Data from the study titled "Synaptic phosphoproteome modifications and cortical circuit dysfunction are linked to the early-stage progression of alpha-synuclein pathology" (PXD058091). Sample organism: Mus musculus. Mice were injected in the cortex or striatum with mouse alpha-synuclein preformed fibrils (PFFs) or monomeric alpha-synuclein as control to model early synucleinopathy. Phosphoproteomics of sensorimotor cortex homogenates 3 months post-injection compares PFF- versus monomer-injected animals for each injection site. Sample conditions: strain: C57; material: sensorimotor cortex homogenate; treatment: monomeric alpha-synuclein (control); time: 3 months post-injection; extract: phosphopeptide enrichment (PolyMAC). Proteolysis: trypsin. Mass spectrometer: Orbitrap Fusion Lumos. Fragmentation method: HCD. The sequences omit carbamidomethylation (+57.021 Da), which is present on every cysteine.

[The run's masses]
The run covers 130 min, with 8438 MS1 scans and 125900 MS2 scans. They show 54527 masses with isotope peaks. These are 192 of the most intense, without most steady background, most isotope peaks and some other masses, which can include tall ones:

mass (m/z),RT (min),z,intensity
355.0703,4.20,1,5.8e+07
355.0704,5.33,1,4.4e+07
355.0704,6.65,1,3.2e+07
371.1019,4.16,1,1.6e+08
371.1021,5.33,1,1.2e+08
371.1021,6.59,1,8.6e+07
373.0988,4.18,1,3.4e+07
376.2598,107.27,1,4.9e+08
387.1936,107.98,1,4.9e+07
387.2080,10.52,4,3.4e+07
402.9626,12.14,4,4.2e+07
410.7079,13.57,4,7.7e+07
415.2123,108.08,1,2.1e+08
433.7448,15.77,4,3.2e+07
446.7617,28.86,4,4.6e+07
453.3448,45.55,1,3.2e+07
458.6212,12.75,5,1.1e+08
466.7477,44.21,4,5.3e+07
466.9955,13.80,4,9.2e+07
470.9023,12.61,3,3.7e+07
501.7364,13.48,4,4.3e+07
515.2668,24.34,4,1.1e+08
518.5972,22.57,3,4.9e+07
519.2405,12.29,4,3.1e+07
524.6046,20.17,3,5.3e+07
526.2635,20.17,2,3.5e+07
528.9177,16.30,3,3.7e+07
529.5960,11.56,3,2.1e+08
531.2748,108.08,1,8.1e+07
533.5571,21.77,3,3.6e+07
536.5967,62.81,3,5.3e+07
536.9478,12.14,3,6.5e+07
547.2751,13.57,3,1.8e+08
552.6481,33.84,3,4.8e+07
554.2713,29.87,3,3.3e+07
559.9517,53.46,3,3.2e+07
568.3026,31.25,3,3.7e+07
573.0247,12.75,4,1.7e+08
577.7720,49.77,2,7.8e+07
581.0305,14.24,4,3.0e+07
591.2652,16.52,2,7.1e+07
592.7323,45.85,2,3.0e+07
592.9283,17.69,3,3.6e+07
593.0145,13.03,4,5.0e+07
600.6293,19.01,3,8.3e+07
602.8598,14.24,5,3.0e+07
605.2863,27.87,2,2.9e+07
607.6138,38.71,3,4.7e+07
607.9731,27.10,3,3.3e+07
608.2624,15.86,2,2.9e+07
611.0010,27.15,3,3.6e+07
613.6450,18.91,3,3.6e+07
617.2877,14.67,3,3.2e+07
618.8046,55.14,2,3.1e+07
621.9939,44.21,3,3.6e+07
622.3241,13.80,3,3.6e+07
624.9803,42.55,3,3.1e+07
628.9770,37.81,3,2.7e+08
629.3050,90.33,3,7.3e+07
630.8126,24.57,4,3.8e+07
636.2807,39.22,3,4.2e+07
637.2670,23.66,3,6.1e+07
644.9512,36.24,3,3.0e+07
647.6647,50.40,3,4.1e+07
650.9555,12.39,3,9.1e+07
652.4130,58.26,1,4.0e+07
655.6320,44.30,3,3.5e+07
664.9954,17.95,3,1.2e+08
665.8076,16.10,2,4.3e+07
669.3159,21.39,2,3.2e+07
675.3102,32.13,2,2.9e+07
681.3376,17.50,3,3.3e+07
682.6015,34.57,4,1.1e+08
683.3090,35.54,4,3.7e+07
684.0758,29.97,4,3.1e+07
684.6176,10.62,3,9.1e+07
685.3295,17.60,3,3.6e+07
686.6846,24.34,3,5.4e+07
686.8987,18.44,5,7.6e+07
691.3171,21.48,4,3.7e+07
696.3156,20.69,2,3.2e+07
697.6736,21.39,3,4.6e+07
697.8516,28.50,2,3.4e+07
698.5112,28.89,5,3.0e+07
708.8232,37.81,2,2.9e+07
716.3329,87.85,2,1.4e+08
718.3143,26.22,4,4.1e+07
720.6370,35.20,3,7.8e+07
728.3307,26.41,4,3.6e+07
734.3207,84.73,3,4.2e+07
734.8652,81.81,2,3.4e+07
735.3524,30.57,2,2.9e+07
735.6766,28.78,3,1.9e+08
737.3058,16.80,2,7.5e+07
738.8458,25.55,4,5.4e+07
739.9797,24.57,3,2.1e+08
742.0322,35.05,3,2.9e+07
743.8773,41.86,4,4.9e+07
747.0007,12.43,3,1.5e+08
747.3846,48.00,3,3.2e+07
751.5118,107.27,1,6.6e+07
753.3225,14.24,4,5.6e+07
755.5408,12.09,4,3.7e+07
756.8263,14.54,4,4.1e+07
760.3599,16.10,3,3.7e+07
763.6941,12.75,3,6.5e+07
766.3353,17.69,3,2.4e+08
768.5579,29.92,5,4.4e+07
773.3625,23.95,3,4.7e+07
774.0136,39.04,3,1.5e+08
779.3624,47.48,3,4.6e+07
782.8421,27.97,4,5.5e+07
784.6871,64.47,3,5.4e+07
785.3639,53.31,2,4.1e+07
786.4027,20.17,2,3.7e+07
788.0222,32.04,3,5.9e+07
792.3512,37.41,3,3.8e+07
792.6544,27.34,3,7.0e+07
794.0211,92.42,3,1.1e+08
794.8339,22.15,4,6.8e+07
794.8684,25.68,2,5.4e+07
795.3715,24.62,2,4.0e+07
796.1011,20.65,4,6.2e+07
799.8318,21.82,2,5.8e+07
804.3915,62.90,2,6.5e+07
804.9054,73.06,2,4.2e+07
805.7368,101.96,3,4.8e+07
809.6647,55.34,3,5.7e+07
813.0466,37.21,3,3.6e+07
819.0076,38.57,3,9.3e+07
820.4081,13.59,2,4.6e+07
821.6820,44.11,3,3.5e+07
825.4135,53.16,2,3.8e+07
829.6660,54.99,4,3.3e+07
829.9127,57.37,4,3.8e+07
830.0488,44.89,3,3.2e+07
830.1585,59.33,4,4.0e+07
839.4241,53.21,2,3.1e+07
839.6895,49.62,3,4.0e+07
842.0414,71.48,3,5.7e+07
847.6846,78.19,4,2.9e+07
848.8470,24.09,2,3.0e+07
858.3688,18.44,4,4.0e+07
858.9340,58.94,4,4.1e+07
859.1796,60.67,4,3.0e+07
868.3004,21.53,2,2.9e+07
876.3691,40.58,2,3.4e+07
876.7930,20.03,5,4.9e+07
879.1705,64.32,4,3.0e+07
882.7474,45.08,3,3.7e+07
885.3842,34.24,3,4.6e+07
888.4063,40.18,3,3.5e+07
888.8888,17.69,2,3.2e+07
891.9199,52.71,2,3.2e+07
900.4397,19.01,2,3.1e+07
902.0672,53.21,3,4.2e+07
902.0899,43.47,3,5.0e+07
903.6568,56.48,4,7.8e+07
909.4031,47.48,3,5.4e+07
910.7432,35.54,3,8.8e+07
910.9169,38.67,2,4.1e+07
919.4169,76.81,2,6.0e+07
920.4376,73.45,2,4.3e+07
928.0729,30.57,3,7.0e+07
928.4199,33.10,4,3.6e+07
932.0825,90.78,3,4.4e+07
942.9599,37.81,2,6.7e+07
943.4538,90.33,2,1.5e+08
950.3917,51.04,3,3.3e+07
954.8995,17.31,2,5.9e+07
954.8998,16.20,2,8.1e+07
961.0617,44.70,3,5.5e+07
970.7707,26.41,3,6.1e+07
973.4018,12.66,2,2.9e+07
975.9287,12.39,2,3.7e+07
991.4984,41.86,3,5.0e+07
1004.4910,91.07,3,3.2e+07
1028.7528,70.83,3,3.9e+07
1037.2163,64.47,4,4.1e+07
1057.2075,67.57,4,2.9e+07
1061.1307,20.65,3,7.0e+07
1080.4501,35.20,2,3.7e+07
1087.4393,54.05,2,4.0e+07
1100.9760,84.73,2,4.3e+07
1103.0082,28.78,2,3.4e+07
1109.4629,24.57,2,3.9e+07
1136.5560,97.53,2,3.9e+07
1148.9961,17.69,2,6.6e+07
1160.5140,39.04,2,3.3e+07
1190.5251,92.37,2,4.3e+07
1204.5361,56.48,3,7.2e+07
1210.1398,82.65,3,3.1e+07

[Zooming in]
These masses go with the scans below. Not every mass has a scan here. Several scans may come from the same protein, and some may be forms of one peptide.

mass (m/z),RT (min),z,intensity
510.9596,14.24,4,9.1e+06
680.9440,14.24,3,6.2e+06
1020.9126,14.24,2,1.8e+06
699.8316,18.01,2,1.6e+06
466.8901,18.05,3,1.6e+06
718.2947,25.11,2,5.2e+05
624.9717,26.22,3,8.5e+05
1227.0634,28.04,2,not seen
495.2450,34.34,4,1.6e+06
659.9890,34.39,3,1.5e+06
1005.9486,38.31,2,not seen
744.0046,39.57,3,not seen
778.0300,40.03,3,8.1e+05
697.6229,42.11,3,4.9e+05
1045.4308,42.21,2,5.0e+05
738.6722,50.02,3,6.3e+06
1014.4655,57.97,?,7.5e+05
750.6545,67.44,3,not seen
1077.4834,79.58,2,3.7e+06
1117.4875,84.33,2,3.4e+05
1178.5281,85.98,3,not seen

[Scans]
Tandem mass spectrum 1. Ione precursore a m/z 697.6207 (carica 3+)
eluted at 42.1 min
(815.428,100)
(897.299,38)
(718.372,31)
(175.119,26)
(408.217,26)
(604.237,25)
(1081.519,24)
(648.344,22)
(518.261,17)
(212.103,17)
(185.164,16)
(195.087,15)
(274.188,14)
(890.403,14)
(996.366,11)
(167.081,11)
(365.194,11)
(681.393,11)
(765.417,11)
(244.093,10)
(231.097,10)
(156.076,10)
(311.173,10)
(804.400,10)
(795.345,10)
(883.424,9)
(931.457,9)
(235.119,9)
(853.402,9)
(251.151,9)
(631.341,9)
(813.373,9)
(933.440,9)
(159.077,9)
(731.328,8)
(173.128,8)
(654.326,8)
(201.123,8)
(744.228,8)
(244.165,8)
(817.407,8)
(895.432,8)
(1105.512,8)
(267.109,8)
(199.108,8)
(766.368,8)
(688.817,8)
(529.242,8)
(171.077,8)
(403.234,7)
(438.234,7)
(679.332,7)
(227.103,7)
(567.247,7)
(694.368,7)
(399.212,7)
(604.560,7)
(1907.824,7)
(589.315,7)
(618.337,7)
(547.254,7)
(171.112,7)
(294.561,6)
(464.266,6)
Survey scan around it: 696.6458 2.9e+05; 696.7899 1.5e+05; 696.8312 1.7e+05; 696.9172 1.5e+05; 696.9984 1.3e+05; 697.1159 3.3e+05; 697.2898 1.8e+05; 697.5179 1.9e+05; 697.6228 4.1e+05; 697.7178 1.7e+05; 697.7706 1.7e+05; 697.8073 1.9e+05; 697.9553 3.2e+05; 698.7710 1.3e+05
Top hit: GHSETSTLS[+79.9663]S[+79.9663]QPSIDEVR picked at isotope +1, possible, 60% or anything else, possible, 40%
Protein: RIKEN cDNA D430041D05 gene (D430041D05Rik, A0A2R8VKG2), if the peptide is right
Fragment ions: 175.119: y1 | 274.188: y2 | 403.234: y3 | 518.261: y4 | 631.341: y5 | 718.372: y6 | 815.428: y7 | 408.217: y7++ | 195.087: b2 | 813.373: b8 | 399.212: y7-H2O++

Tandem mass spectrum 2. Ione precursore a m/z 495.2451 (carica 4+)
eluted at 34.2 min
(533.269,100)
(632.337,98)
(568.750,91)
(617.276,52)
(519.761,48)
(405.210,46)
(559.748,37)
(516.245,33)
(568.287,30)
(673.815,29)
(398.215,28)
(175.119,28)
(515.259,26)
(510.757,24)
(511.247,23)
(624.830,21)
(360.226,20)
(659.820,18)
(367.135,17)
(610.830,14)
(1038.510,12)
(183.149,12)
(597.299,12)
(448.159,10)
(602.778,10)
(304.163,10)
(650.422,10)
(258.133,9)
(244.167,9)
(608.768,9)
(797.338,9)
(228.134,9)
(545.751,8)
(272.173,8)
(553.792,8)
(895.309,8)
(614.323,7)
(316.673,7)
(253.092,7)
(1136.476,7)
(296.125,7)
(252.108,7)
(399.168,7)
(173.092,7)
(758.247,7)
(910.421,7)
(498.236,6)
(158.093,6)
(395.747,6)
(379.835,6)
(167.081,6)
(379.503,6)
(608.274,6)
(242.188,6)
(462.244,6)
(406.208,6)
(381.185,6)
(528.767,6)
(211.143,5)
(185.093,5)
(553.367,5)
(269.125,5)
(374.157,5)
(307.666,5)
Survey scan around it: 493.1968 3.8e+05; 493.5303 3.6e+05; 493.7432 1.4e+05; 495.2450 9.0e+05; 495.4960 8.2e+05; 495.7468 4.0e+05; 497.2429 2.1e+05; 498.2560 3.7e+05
Top hit: KLHGRS[+79.9663]FDDPIVQTER, confident, 99%
Protein: Heat shock 70 kDa protein 4L (Hspa4l, P48722)
Fragment ions: 175.119: y1 | 304.163: y2 | 405.210: y3 | 533.269: y4 | 632.337: y5 | 316.673: y5++ | 242.188: b2 | 1136.476: b9 | 568.750: b9++ | 379.503: b9+++ | 617.276: b10++ | 673.815: b11++ | 158.093: y1-NH3 | 515.259: y4-H2O | 516.245: y4-NH3 | 258.133: y4-H2O++ | 614.323: y5-H2O | 307.666: y5-H2O++ | 462.244: b8-H3PO4++ | 1038.510: b9-H3PO4 | 519.761: b9-H3PO4++ | 559.748: b9-H2O++ | 568.287: b10-H3PO4++ | 608.274: b10-H2O++ | 608.768: b10-NH3++ | 624.830: b11-H3PO4++ | 183.149: internal PI-CO | 211.143: internal PI | 228.134: internal VQ | 379.835: b9+++ iso1

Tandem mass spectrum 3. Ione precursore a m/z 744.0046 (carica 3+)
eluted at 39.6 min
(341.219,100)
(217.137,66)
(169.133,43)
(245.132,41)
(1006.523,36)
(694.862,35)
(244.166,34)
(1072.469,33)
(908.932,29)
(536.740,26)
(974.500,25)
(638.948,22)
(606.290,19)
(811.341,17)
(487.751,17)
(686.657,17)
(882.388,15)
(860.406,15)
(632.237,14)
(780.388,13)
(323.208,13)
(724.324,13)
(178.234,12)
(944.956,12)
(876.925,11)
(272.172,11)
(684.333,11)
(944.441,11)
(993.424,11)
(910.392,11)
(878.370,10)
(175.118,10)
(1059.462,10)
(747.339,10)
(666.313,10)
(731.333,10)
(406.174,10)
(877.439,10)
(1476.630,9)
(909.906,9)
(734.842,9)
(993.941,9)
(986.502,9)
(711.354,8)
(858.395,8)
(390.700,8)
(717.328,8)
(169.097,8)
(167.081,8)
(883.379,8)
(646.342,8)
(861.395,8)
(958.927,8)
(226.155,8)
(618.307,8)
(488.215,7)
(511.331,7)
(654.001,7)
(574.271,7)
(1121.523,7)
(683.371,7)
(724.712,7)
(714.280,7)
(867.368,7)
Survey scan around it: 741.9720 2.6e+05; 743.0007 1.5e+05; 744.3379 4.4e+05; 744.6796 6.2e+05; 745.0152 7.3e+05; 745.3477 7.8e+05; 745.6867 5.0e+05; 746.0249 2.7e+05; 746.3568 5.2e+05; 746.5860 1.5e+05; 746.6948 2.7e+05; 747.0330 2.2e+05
Top hit: IMAPPERDM[+15.9949]S[+79.9663]PPEGDVAPPK, probable, 90%
Protein: Capping protein inhibiting regulator of actin like (Cracdl, E9Q3M9)
Fragment ions: 244.166: y2 | 341.219: y3 | 683.371: y7 | 1006.523: y10 | 638.948: y17+++ | 245.132: b2 | 226.155: y2-H2O | 323.208: y3-H2O | 860.406: y16-H3PO4++ | 908.932: y17-H3PO4++ | 944.441: y18-H3PO4++ | 217.137: a2

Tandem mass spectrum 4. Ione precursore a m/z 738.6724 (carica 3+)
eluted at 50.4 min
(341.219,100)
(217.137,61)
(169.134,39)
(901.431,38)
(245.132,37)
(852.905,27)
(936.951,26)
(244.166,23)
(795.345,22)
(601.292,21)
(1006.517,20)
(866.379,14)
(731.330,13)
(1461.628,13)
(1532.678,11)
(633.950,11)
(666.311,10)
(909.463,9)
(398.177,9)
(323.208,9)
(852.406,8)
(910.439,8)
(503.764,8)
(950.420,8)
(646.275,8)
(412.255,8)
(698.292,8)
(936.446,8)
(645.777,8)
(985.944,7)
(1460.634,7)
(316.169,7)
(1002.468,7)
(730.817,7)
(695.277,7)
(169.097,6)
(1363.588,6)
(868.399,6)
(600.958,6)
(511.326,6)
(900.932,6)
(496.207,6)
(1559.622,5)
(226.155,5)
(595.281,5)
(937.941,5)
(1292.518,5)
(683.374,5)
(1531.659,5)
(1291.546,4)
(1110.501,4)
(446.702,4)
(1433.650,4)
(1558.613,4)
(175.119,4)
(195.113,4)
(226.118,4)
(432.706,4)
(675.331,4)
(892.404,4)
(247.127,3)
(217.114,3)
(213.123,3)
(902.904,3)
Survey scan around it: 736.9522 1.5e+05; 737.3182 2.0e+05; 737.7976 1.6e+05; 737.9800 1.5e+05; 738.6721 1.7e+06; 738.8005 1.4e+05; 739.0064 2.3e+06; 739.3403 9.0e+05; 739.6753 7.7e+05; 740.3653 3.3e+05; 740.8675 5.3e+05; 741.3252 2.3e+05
Against scan 3, the neutral mass is about 16.00 Da lighter. Recurring here: scan 3's b2, y2, y3, y7 and y10.
Top hit: IMAPPERDMS[+79.9663]PPEGDVAPPK, confident, 99%
Protein: Capping protein inhibiting regulator of actin like (Cracdl, E9Q3M9)
Fragment ions: 244.166: y2 | 341.219: y3 | 412.255: y4 | 511.326: y5 | 683.374: y7 | 909.463: y9 | 1006.517: y10 | 503.764: y10++ | 245.132: b2 | 316.169: b3 | 910.439: b8 | 226.155: y2-H2O | 323.208: y3-H2O | 852.406: y16-H3PO4++ | 900.932: y17-H3PO4++ | 936.446: y18-H3PO4++ | 1110.501: b10-H3PO4 | 1433.650: b13-H3PO4 | 217.137: a2 | 169.097: internal AP | 195.113: internal PP | 496.207: internal PPEGD | 595.281: internal PPERD

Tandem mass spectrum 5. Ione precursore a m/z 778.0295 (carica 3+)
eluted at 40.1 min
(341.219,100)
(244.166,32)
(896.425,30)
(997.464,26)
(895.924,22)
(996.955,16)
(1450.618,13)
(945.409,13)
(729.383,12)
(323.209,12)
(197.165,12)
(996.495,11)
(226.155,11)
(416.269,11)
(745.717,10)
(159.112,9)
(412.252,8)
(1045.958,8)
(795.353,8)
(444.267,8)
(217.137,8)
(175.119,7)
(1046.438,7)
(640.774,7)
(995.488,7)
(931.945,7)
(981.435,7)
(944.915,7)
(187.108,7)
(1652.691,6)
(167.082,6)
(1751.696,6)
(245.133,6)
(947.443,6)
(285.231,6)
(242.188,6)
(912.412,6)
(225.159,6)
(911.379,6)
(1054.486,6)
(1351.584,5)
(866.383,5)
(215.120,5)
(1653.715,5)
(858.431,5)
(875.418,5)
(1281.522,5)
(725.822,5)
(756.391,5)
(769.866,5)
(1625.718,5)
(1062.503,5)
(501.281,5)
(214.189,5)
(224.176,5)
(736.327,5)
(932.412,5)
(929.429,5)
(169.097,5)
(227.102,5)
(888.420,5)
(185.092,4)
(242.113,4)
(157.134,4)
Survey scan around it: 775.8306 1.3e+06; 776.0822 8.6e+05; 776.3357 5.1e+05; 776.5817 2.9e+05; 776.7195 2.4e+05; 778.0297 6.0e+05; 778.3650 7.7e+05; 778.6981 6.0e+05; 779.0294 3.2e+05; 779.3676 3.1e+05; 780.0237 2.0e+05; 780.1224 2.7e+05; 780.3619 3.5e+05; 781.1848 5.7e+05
Top hit: KIMAPPERDMS[+79.9663]PSEGDVAPPK, probable, 90%
Protein: Capping protein inhibiting regulator of actin like (Cracdl, E9Q3M9)
Fragment ions: 244.166: y2 | 341.219: y3 | 412.252: y4 | 996.495: y10 | 944.915: y17++ | 1045.958: y19++ | 242.188: b2 | 444.267: b4 | 911.379: b16++ | 226.155: y2-H2O | 323.209: y3-H2O | 895.924: y17-H3PO4++ | 996.955: y19-H3PO4++ | 224.176: b2-H2O | 225.159: b2-NH3 | 947.443: b18-H3PO4++ | 214.189: a2 | 416.269: a4 | 896.425: y17-H3PO4++ iso1 | 945.409: y17++ iso1 | 997.464: y19-H3PO4++ iso1

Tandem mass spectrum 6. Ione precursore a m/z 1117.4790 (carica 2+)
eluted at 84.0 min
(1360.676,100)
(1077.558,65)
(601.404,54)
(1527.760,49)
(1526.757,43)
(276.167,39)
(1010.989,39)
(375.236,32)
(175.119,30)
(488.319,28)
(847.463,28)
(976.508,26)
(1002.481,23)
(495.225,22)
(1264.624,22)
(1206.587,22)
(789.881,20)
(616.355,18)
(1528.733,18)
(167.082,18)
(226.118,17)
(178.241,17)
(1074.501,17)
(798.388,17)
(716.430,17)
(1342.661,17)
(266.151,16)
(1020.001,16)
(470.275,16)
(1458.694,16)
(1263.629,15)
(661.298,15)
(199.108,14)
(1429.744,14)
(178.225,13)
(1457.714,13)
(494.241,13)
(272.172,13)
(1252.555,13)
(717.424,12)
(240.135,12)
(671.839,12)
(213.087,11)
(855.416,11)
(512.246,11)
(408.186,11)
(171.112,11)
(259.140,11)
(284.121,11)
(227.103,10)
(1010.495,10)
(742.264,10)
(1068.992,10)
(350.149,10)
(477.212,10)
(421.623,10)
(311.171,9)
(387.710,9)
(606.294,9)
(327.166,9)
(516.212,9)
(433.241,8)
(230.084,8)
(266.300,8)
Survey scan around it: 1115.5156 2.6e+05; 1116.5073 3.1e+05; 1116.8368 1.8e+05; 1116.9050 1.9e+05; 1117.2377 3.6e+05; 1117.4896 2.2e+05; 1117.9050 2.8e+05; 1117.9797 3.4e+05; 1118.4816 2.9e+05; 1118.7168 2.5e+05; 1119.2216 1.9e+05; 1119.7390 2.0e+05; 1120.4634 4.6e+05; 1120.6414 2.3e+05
Top hit: QSLNS[+79.9663]PS[+79.9663]PGETEMDLLVTR, probable, 85% or QS[+79.9663]LNSPS[+79.9663]PGETEMDLLVTR, unlikely, 15%
The site of the modification is ambiguous.
Protein: RIKEN cDNA D430041D05 gene (D430041D05Rik, A0A2R8VKG2)
Fragment ions, assuming the first: 175.119: y1 | 276.167: y2 | 375.236: y3 | 488.319: y4 | 601.404: y5 | 716.430: y6 | 847.463: y7 | 976.508: y8 | 1077.558: y9 | 1206.587: y10 | 1263.629: y11 | 1360.676: y12 | 259.140: y2-NH3 | 1342.661: y12-H2O | 671.839: y12-H2O++ | 1526.757: y14-H3PO4 | 311.171: b3-H2O | 512.246: b5-H3PO4 | 1264.624: y11 iso1 | 1527.760: y14-H3PO4 iso1

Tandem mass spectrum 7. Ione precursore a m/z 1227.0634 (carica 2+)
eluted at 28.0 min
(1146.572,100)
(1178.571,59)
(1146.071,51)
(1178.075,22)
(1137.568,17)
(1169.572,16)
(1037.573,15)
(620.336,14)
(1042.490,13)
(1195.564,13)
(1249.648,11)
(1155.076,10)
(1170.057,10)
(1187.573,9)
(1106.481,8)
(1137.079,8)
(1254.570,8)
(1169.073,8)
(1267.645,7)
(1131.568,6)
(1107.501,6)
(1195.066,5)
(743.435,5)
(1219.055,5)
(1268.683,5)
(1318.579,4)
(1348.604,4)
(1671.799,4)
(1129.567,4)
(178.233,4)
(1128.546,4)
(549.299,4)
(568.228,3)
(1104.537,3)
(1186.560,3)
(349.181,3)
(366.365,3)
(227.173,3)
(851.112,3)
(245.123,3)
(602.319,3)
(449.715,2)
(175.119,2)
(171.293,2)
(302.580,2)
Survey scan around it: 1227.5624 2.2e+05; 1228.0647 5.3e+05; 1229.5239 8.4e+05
Top hit: ILVSSSRPQS[+79.9663]PDHM[+15.9949]SDASISSR, probable, 85% or anything else, unlikely, 15%
Protein: Capping protein inhibiting regulator of actin like (Cracdl, E9Q3M9)
Fragment ions: 175.119: y1 | 349.181: y3 | 549.299: y5 | 620.336: y6 | 1106.481: y10 | 1318.579: y12 | 227.173: b2 | 743.435: b7 | 245.123: y2-NH3 | 602.319: y6-H2O | 1042.490: y10-CH4SO | 1254.570: y12-CH4SO | 1037.573: b10-H3PO4 | 1249.648: b12-H3PO4 | 1178.075: precursor-H3PO4++ | 1195.066: precursor-CH4SO++ | 1178.571: precursor-H3PO4++ iso1 | 1195.564: precursor-CH4SO++ iso1

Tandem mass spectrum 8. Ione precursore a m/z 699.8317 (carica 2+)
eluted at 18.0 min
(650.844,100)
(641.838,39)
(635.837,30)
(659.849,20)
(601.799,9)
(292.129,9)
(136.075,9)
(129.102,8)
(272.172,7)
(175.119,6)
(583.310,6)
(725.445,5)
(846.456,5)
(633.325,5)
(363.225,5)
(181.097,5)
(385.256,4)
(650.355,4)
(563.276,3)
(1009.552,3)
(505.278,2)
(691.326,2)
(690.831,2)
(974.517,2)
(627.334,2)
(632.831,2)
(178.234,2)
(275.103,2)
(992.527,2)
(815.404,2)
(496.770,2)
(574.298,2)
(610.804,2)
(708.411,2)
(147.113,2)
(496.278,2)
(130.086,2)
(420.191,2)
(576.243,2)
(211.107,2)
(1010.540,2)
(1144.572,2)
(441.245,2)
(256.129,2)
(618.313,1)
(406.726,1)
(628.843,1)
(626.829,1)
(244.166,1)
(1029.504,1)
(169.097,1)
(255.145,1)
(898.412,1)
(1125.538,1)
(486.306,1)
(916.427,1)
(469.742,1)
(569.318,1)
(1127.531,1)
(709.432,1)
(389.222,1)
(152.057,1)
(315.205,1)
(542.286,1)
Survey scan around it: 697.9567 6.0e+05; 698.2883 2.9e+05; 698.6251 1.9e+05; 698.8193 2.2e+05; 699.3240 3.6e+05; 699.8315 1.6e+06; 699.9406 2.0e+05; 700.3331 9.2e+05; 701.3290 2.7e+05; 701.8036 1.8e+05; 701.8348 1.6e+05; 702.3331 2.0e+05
Top hit: YQQSS[+79.9663]PSRLPR, probable, 85% or YQQS[+79.9663]SPSRLPR, unlikely, 15%
The site of the modification is ambiguous.
Protein: RIKEN cDNA D430041D05 gene (D430041D05Rik, A0A2R8VKG2)
Fragment ions, assuming the first: 175.119: y1 | 272.172: y2 | 385.256: y3 | 725.445: y6 | 363.225: y6++ | 292.129: b2 | 420.191: b3 | 255.145: y2-NH3 | 708.411: y6-NH3 | 1009.552: y9-H3PO4 | 505.278: y9-H3PO4++ | 275.103: b2-NH3 | 576.243: b5-H3PO4 | 916.427: b8-H3PO4 | 1029.504: b9-H3PO4 | 650.844: precursor-H3PO4++ | 690.831: precursor-H2O++ | 136.075: immonium Y | 691.326: precursor-H2O++ iso1

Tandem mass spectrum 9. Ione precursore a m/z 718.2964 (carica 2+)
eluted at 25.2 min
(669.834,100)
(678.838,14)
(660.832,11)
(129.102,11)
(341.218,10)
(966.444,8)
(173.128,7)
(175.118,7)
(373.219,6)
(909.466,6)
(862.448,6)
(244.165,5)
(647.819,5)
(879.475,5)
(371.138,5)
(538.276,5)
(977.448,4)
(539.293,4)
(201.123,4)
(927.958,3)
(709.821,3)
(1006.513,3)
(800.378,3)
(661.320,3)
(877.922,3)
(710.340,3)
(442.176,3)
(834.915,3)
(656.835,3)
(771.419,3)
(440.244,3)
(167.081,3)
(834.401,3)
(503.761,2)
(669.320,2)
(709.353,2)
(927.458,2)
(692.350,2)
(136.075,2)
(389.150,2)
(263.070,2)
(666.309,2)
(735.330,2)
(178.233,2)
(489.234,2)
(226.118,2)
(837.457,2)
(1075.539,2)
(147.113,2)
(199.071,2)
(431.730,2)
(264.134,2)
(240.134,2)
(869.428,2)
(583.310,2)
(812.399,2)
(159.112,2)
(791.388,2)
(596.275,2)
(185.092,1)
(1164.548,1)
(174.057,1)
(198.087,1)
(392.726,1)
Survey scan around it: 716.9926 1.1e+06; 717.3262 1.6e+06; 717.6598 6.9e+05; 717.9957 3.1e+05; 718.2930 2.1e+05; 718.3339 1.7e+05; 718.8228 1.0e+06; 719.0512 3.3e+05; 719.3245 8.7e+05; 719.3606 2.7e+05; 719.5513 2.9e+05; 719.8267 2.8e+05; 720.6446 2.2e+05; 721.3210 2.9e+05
Against scan 3, the neutral mass is about 794.41 Da lighter. Recurring here: scan 3's y2, y3 and y10.
Top hit: DM[+15.9949]S[+79.9663]PPEGDVAPPK, probable, 90%
Protein: Capping protein inhibiting regulator of actin like (Cracdl, E9Q3M9)
Fragment ions: 147.113: y1 | 244.165: y2 | 341.218: y3 | 909.466: y9 | 1006.513: y10 | 503.761: y10++ | 263.070: b2 | 129.102: y1-H2O | 1075.539: y11-H3PO4 | 538.276: y11-H3PO4++ | 199.071: b2-CH4SO

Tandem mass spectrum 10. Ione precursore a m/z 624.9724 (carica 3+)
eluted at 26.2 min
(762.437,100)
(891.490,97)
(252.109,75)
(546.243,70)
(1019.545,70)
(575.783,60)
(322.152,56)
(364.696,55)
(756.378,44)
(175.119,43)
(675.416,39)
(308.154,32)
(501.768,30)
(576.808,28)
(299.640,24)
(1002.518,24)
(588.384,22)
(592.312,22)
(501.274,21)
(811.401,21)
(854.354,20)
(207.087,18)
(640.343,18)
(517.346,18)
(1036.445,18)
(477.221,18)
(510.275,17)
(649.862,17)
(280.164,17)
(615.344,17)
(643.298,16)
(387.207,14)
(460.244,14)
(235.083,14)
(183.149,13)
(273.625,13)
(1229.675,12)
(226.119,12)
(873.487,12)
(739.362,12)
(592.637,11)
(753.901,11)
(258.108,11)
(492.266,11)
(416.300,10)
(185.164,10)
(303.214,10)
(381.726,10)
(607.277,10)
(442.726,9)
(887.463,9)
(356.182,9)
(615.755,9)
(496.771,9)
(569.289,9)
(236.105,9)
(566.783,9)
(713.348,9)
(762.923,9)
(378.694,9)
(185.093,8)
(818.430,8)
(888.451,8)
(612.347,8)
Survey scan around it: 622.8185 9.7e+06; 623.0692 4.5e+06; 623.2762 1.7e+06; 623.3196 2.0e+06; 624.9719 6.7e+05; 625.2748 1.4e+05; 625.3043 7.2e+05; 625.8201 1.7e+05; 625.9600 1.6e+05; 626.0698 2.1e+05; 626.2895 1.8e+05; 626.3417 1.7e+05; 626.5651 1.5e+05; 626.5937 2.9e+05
Top hit: HNPQS[+79.9663]PLQESSATLKR, confident, 99%
Protein: Protein deacetylase HDAC6 (Hdac6, Q9Z2V5)
Fragment ions: 175.119: y1 | 303.214: y2 | 416.300: y3 | 517.346: y4 | 588.384: y5 | 675.416: y6 | 762.437: y7 | 381.726: y7++ | 891.490: y8 | 1019.545: y9 | 510.275: y9++ | 1229.675: y11 | 615.344: y11++ | 811.401: y14++ | 252.109: b2 | 477.221: b4 | 854.354: b7 | 873.487: y8-H2O | 1002.518: y9-NH3 | 501.274: y9-H2O++ | 501.768: y9-NH3++ | 649.862: y12-H3PO4++ | 235.083: b2-NH3 | 546.243: b5-H3PO4 | 273.625: b5-H3PO4++ | 643.298: b6-H3PO4 | 322.152: b6-H3PO4++ | 756.378: b7-H3PO4 | 378.694: b7-H3PO4++ | 442.726: b8-H3PO4++ | 592.312: precursor-H3PO4+++ | 226.119: internal PQ | 258.108: internal QE

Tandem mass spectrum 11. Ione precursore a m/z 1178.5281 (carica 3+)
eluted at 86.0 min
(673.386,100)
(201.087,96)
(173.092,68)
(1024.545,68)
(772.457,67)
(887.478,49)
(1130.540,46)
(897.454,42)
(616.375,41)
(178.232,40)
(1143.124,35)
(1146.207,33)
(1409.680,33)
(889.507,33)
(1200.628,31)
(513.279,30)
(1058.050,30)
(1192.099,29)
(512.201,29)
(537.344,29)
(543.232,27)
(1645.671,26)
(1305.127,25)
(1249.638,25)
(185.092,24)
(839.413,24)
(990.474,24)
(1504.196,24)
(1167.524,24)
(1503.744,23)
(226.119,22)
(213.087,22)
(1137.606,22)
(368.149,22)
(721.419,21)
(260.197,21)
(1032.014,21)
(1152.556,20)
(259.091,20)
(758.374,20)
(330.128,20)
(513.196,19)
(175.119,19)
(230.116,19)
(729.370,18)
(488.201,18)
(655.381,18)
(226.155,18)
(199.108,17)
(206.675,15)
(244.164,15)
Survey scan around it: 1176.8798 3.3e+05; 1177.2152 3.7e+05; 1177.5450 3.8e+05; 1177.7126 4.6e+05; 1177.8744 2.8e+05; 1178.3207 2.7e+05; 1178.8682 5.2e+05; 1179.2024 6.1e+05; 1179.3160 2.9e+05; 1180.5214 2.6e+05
Top hit: AEETGMSSEDDGLPRS[+79.9663]PPEMSLLHDVGPGTTIK, possible, 40% or AEETGMSS[+79.9663]EDDGLPRSPPEMSLLHDVGPGTTIK, unlikely, 15% or AEETGMSSEDDGLPRSPPEMS[+79.9663]LLHDVGPGTTIK, unlikely, 15% or AEETGMS[+79.9663]SEDDGLPRSPPEMSLLHDVGPGTTIK, unlikely, 15%
The site of the modification is ambiguous.
Protein: Capping protein inhibiting regulator of actin like (Cracdl, E9Q3M9)
Fragment ions, assuming the first: 260.197: y2 | 616.375: y6 | 673.386: y7 | 772.457: y8 | 887.478: y9 | 1024.545: y10 | 1137.606: y11 | 201.087: b2 | 330.128: b3 | 488.201: b5 | 655.381: y7-H2O | 839.413: y16-NH3++ | 173.092: a2

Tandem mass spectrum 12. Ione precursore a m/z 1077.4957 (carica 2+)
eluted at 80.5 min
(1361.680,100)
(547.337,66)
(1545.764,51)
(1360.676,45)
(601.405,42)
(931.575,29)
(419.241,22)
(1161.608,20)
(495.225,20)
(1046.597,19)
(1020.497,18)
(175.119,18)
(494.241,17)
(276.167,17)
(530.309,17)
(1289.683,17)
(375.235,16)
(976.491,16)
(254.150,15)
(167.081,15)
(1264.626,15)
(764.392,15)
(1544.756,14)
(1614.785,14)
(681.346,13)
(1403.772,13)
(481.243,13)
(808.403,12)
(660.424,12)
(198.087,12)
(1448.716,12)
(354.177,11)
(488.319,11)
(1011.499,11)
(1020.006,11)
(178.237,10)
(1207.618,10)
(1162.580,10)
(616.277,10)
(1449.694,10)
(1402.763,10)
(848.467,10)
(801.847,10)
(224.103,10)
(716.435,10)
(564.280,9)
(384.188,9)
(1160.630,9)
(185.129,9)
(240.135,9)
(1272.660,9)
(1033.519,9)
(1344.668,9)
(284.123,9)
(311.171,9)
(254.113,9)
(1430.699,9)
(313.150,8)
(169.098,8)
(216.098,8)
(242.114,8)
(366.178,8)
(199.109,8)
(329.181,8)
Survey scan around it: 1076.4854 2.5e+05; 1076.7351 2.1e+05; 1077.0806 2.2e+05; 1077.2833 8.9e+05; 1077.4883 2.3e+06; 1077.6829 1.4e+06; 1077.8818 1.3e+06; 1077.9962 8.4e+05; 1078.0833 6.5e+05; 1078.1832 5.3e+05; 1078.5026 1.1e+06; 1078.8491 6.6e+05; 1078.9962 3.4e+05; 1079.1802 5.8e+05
Relative to scan 6, the neutral mass is about 79.97 Da lighter. Recurring here: that scan's y1, y2, y3, y4, y5, y6 and y12.
Top hit: QSLNS[+79.9663]PSPGETEMDLLVTR, probable, 95%
Protein: RIKEN cDNA D430041D05 gene (D430041D05Rik, A0A2R8VKG2)
Fragment ions: 175.119: y1 | 276.167: y2 | 375.235: y3 | 488.319: y4 | 601.405: y5 | 716.435: y6 | 1360.676: y12 | 1544.756: y14 | 216.098: b2 | 329.181: b3 | 198.087: b2-H2O | 311.171: b3-H2O | 224.103: internal SPG-H2O | 242.114: internal SPG | 284.123: internal PGE

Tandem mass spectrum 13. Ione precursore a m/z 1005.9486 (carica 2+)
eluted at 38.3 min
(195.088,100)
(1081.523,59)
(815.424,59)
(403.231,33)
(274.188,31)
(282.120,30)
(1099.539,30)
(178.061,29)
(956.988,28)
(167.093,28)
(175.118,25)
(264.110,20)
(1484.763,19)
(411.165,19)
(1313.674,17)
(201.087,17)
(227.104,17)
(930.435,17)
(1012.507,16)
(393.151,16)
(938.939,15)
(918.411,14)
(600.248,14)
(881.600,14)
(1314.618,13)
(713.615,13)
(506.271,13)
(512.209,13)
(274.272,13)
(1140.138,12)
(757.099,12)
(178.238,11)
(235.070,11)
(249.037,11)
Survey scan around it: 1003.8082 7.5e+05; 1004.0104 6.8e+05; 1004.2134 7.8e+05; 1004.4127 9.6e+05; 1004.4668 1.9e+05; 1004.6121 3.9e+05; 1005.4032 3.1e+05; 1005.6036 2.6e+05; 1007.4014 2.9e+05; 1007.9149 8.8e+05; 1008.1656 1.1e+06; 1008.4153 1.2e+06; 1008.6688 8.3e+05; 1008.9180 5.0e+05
Top hit: GHSETSTLSS[+79.9663]QPSIDEVR picked at isotope +1, likely, 80% or GHSETSTLS[+79.9663]SQPSIDEVR picked at isotope +1, unlikely, 15%
The site of the modification is ambiguous.
Protein: RIKEN cDNA D430041D05 gene (D430041D05Rik, A0A2R8VKG2)
Fragment ions, assuming the first: 175.118: y1 | 274.188: y2 | 403.231: y3 | 815.424: y7 | 195.088: b2 | 282.120: b3 | 411.165: b4 | 512.209: b5 | 1012.507: y9-H3PO4 | 1099.539: y10-H3PO4 | 1313.674: y12-H3PO4 | 264.110: b3-H2O | 393.151: b4-H2O | 167.093: a2

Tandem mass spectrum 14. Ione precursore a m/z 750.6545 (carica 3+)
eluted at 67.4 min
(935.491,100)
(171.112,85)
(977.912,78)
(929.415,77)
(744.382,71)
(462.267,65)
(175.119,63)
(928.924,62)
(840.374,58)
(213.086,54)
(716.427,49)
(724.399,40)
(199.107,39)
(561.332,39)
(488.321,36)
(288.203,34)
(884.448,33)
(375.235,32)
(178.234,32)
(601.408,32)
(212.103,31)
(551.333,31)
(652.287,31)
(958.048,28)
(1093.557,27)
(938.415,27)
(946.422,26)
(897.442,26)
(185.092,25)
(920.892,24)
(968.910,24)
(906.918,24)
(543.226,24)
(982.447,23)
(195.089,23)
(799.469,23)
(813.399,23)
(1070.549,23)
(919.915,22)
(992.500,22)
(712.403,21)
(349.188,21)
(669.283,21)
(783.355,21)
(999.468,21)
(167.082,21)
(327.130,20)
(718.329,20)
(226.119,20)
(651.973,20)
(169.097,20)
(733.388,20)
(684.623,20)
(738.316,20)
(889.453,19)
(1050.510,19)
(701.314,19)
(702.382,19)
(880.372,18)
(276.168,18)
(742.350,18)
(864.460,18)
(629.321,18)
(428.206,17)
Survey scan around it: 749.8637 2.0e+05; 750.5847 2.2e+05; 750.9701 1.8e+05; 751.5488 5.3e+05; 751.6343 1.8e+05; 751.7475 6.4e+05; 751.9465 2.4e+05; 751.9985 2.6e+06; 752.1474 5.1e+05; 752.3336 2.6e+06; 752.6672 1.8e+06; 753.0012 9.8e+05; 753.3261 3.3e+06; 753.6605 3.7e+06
Relative to scan 6, this peptide measures about 16.00 Da heavier. The peaks in common include scan 6's y1, y2, y3, y4, y5 and y6. Moved by the same mass: that scan's y8 to 992.500, y9 to 1093.557.
Top hit: QSLNS[+79.9663]PS[+79.9663]PGETEM[+15.9949]DLLVTR, possible, 60% or QS[+79.9663]LNSPS[+79.9663]PGETEM[+15.9949]DLLVTR, unlikely, 15% or QS[+79.9663]LNS[+79.9663]PSPGETEM[+15.9949]DLLVTR, unlikely, 10%
The site of the modification is ambiguous.
Protein: RIKEN cDNA D430041D05 gene (D430041D05Rik, A0A2R8VKG2)
Fragment ions, assuming the first: 175.119: y1 | 276.168: y2 | 375.235: y3 | 488.321: y4 | 601.408: y5 | 716.427: y6 | 992.500: y8 | 1093.557: y9 | 799.469: y7-CH4SO
Apparently also in the isolation window: HGGYQPSDEHKTDLNPDNLQGGDDLDPNYVLSSR, 5+, precursor 751.55. Ions: 195.089: b2 | 462.267: y4 | 561.332: y5 | 724.399: y6 | 935.491: y8

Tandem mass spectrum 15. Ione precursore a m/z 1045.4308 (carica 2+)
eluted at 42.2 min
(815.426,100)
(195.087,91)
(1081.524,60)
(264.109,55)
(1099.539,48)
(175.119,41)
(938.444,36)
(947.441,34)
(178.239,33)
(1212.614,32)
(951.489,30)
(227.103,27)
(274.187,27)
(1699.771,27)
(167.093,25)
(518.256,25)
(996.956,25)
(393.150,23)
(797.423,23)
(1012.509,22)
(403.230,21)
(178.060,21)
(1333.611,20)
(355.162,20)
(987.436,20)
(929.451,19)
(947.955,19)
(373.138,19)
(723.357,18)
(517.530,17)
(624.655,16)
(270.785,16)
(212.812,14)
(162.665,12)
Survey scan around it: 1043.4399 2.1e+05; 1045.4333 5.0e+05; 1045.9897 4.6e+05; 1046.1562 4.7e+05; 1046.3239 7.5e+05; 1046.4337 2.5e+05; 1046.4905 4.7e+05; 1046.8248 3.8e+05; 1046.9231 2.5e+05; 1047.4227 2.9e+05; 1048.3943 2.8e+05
Top hit: GHS[+79.9663]ETSTLSS[+79.9663]QPSIDEVR, possible, 40% or GHSETS[+79.9663]TLSS[+79.9663]QPSIDEVR, unlikely, 20% or GHSET[+79.9663]STLSS[+79.9663]QPSIDEVR, unlikely, 15% or GHSETST[+79.9663]LSS[+79.9663]QPSIDEVR, unlikely, 10%
The site of the modification is ambiguous.
Protein: RIKEN cDNA D430041D05 gene (D430041D05Rik, A0A2R8VKG2)
Fragment ions, assuming the first: 175.119: y1 | 274.187: y2 | 403.230: y3 | 518.256: y4 | 815.426: y7 | 195.087: b2 | 1012.509: y9-H3PO4 | 1099.539: y10-H3PO4 | 1212.614: y11-H3PO4 | 264.109: b3-H3PO4 | 393.150: b4-H3PO4 | 167.093: a2

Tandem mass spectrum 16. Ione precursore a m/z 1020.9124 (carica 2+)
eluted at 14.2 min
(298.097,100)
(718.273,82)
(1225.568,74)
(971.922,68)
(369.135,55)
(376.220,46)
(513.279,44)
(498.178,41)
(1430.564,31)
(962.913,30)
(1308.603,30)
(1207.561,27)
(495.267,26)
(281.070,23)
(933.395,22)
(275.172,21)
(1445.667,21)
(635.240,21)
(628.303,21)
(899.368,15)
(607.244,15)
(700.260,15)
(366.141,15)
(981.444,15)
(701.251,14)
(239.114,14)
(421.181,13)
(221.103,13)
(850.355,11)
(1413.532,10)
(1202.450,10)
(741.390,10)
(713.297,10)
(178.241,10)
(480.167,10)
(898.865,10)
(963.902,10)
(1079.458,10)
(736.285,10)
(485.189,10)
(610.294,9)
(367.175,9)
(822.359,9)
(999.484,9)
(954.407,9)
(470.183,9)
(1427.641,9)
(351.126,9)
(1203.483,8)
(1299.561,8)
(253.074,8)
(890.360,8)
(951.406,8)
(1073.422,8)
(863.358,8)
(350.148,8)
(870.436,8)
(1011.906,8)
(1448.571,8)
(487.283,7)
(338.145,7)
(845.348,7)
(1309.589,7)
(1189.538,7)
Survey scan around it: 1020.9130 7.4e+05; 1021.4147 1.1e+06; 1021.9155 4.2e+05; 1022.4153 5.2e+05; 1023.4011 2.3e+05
Top hit: CHAEHT[+79.9663]PEEEIDHTGAK, confident, 99%
Protein: Heat shock 70 kDa protein 4L (Hspa4l, P48722)
Fragment ions: 275.172: y3 | 376.220: y4 | 513.279: y5 | 628.303: y6 | 741.390: y7 | 870.436: y8 | 999.484: y9 | 1225.568: y11 | 298.097: b2 | 369.135: b3 | 498.178: b4 | 635.240: b5 | 495.267: y5-H2O | 610.294: y6-H2O | 1207.561: y11-H2O | 1308.603: y12-H3PO4 | 1445.667: y13-H3PO4 | 351.126: b3-H2O | 480.167: b4-H2O | 718.273: b6-H3PO4 | 1073.422: b9-H3PO4 | 1202.450: b10-H3PO4 | 1430.564: b12-H3PO4 | 863.358: b15-H3PO4++ | 898.865: b16-H3PO4++ | 470.183: a4 | 607.244: a5 | 971.922: precursor-H3PO4++ | 1011.906: precursor-H2O++ | 221.103: internal HT-H2O | 239.114: internal HT | 338.145: internal HAE | 367.175: internal HTGA | 485.189: internal PEEE | 713.297: internal PEEEID | 899.368: b16-H3PO4++ iso1

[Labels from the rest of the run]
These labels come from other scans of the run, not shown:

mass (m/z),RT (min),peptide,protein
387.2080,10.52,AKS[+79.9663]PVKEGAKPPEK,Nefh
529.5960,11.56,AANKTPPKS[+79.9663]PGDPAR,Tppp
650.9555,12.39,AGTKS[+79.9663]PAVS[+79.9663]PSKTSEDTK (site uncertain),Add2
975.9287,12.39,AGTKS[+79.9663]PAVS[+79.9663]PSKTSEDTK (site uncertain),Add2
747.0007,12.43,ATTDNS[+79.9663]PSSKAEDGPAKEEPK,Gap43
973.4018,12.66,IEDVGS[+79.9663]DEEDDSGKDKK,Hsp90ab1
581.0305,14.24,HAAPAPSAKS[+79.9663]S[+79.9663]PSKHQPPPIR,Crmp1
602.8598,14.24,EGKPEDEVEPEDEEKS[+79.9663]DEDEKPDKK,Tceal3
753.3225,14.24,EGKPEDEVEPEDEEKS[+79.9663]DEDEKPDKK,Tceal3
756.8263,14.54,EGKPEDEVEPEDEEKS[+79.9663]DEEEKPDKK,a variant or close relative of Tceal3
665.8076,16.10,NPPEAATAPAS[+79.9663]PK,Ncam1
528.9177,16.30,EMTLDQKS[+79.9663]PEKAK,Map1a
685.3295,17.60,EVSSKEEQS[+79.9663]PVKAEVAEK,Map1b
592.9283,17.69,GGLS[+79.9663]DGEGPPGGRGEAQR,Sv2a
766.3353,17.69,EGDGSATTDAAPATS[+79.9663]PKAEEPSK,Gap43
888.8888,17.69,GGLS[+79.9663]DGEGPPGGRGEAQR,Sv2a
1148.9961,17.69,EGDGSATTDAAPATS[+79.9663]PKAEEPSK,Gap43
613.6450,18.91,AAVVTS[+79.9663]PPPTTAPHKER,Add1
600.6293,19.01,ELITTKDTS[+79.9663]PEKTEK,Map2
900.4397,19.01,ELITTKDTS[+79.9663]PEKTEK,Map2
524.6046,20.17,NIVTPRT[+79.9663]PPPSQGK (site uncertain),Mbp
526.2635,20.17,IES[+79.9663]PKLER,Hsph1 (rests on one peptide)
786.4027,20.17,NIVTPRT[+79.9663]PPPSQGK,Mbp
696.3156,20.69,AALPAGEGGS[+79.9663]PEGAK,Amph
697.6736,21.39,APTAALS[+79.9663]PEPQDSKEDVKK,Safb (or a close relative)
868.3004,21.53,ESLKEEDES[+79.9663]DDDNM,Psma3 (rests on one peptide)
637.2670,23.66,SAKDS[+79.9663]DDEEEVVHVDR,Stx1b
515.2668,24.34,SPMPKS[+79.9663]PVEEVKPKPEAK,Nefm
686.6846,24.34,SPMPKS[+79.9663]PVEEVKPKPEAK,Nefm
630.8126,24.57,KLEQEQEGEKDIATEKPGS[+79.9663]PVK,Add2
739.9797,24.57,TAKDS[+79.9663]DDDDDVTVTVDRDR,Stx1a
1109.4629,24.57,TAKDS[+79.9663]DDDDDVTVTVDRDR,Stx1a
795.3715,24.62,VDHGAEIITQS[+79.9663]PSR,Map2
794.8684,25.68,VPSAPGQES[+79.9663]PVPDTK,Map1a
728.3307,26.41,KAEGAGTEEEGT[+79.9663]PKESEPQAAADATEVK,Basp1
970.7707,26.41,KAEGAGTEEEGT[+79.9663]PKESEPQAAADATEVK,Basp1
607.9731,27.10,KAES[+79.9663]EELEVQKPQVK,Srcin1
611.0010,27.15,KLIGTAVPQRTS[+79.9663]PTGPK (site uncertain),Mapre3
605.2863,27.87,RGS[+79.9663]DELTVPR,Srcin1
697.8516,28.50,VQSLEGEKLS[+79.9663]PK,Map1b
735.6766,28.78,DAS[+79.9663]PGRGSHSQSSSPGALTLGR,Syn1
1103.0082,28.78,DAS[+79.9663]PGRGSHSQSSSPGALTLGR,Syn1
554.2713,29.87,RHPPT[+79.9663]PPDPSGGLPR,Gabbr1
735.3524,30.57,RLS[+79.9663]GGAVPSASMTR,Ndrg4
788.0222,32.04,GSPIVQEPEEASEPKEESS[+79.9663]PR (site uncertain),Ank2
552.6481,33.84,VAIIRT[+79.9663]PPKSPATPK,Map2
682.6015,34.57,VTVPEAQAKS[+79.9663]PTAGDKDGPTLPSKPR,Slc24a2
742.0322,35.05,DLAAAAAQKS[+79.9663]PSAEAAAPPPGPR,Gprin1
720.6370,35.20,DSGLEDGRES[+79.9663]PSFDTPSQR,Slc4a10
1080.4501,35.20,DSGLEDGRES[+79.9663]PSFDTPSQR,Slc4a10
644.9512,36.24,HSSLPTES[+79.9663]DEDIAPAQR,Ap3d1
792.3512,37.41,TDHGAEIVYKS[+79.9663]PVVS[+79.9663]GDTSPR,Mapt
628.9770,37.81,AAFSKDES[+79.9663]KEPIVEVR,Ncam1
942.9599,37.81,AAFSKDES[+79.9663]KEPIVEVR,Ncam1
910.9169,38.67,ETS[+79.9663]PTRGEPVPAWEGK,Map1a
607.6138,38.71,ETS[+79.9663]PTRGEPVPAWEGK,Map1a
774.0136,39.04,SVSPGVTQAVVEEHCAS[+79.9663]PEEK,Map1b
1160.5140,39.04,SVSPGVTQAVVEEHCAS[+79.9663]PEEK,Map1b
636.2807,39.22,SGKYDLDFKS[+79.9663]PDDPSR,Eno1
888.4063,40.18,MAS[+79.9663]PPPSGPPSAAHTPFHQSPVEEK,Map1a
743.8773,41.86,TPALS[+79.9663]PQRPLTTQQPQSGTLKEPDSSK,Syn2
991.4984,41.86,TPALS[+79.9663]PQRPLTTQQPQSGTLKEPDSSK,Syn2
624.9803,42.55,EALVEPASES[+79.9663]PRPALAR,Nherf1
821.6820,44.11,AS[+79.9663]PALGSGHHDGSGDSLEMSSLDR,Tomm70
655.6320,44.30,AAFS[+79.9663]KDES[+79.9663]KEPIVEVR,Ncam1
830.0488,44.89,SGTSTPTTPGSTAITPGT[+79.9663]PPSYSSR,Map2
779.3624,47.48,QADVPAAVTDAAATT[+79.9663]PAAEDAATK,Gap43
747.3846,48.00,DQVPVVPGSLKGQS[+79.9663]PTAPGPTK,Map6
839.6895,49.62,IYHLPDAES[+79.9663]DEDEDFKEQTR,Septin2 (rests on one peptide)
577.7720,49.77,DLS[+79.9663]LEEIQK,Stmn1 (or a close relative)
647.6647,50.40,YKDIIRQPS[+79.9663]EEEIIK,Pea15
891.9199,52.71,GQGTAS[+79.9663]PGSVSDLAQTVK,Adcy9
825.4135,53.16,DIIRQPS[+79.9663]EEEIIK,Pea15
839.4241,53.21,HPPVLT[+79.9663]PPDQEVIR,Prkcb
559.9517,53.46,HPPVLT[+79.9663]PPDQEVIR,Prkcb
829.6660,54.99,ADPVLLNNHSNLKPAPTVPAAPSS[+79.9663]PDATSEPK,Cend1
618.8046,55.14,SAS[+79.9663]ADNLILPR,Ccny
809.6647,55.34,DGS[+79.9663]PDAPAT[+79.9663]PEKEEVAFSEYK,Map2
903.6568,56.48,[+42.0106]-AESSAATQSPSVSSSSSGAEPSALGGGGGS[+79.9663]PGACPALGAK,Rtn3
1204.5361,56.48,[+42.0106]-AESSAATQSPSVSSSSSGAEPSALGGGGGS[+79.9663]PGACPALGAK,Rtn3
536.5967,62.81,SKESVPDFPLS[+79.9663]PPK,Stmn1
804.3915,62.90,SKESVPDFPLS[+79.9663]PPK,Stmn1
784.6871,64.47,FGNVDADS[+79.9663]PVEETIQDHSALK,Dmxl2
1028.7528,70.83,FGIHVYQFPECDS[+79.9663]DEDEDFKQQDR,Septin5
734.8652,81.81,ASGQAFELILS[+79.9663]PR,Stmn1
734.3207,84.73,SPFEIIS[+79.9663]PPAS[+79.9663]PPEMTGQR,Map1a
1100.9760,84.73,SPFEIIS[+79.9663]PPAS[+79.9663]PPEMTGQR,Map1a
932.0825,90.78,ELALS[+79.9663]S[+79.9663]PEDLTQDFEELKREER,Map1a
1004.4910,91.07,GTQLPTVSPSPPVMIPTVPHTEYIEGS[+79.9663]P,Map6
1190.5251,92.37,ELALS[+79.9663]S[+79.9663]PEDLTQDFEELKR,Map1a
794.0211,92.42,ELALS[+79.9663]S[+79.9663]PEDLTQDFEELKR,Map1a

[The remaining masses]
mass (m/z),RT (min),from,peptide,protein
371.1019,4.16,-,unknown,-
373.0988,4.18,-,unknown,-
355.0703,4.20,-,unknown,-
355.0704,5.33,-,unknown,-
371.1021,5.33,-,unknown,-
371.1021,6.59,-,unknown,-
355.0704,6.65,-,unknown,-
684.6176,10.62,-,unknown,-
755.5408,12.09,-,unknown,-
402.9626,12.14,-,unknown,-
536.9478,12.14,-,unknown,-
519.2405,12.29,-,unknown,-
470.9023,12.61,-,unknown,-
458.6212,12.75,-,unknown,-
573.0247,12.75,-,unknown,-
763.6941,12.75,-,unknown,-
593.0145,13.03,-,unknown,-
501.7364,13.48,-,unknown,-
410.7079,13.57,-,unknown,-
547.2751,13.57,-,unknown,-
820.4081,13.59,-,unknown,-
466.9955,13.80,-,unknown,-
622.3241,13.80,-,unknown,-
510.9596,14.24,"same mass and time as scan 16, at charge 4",CHAEHT[+79.9663]PEEEIDHTGAK,Hspa4l
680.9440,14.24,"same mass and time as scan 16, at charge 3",CHAEHT[+79.9663]PEEEIDHTGAK,Hspa4l
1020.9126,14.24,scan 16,CHAEHT[+79.9663]PEEEIDHTGAK,Hspa4l
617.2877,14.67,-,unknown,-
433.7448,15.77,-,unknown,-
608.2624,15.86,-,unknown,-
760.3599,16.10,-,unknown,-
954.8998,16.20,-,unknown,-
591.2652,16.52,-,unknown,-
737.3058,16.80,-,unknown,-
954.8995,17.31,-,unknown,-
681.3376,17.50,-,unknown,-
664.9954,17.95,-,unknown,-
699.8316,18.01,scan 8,YQQSS[+79.9663]PSRLPR (site uncertain),RIKEN cDNA D430041D05 gene (A0A2R8VKG2)
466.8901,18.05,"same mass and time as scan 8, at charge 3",YQQSS[+79.9663]PSRLPR (site uncertain),RIKEN cDNA D430041D05 gene (A0A2R8VKG2)
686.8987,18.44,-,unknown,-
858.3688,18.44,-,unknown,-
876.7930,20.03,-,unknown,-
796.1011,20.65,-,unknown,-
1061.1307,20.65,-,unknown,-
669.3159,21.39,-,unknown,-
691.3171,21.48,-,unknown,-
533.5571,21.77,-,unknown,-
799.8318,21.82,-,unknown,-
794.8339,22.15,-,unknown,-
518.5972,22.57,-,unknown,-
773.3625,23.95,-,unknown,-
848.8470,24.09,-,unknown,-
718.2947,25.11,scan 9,DM[+15.9949]S[+79.9663]PPEGDVAPPK,Cracdl
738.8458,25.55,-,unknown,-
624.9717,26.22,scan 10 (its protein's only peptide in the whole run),HNPQS[+79.9663]PLQESSATLKR,Hdac6 (rests on one peptide)
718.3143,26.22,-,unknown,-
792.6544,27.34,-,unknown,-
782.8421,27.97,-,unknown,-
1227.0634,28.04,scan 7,ILVSSSRPQS[+79.9663]PDHM[+15.9949]SDASISSR,Cracdl
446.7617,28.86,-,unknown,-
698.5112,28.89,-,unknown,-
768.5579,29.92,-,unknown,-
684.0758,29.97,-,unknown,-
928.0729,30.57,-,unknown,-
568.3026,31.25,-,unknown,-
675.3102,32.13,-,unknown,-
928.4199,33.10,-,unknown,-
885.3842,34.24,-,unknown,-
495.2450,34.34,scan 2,KLHGRS[+79.9663]FDDPIVQTER,Hspa4l
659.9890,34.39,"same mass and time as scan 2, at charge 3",KLHGRS[+79.9663]FDDPIVQTER,Hspa4l
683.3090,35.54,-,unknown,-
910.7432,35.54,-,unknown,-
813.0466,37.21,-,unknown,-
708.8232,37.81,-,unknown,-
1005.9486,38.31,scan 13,GHSETSTLSS[+79.9663]QPSIDEVR picked at isotope +1 (site uncertain),RIKEN cDNA D430041D05 gene (A0A2R8VKG2)
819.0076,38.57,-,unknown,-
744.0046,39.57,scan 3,IMAPPERDM[+15.9949]S[+79.9663]PPEGDVAPPK,Cracdl
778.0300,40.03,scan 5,KIMAPPERDMS[+79.9663]PSEGDVAPPK,Cracdl
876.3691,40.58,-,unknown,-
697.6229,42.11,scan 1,GHSETSTLS[+79.9663]S[+79.9663]QPSIDEVR picked at isotope +1 (uncertain),"RIKEN cDNA D430041D05 gene (A0A2R8VKG2), if the peptide is right"
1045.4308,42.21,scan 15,GHS[+79.9663]ETSTLSS[+79.9663]QPSIDEVR (site uncertain),RIKEN cDNA D430041D05 gene (A0A2R8VKG2)
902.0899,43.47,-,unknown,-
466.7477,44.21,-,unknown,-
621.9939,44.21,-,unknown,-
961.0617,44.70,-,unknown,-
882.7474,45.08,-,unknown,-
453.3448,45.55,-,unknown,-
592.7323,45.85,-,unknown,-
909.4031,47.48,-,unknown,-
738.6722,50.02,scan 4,IMAPPERDMS[+79.9663]PPEGDVAPPK,Cracdl
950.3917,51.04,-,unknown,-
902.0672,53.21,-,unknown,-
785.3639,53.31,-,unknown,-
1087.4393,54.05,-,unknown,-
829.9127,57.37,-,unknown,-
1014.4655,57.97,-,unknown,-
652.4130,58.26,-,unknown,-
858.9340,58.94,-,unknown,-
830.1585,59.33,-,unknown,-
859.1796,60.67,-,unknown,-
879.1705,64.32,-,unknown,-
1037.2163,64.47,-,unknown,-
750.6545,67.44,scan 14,QSLNS[+79.9663]PS[+79.9663]PGETEM[+15.9949]DLLVTR (site uncertain),RIKEN cDNA D430041D05 gene (A0A2R8VKG2)
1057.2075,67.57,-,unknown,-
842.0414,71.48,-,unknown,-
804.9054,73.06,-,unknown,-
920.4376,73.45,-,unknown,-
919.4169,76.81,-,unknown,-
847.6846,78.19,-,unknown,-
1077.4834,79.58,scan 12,QSLNS[+79.9663]PSPGETEMDLLVTR,RIKEN cDNA D430041D05 gene (A0A2R8VKG2)
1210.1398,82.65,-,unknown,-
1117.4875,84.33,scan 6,QSLNS[+79.9663]PS[+79.9663]PGETEMDLLVTR (site uncertain),RIKEN cDNA D430041D05 gene (A0A2R8VKG2)
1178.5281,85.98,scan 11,AEETGMSSEDDGLPRS[+79.9663]PPEMSLLHDVGPGTTIK (site uncertain),Cracdl
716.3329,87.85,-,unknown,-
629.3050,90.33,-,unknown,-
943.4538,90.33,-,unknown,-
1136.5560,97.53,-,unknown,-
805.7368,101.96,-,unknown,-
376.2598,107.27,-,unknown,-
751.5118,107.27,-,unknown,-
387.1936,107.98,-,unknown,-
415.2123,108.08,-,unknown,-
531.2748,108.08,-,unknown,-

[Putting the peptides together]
- Scans 2 and 16: 2 peptides of Heat shock 70 kDa protein 4L (Hspa4l, P48722). These scans cover residues 69-84 and 540-556 of its 838 residues.
- Scans 3, 4, 5, 7, 9 and 11: 5 peptides of Capping protein inhibiting regulator of actin like (Cracdl, E9Q3M9). These scans cover residues 147-201, 498-517 and 560-580 of its 1175 residues.
- Scans 6, 8, 12, 13, 14 and 15: 3 peptides of RIKEN cDNA D430041D05 gene (D430041D05Rik, A0A2R8VKG2). These scans cover residues 1725-1743, 1784-1801 and 2021-2031 of its 2099 residues. Scan 1 may belong here too.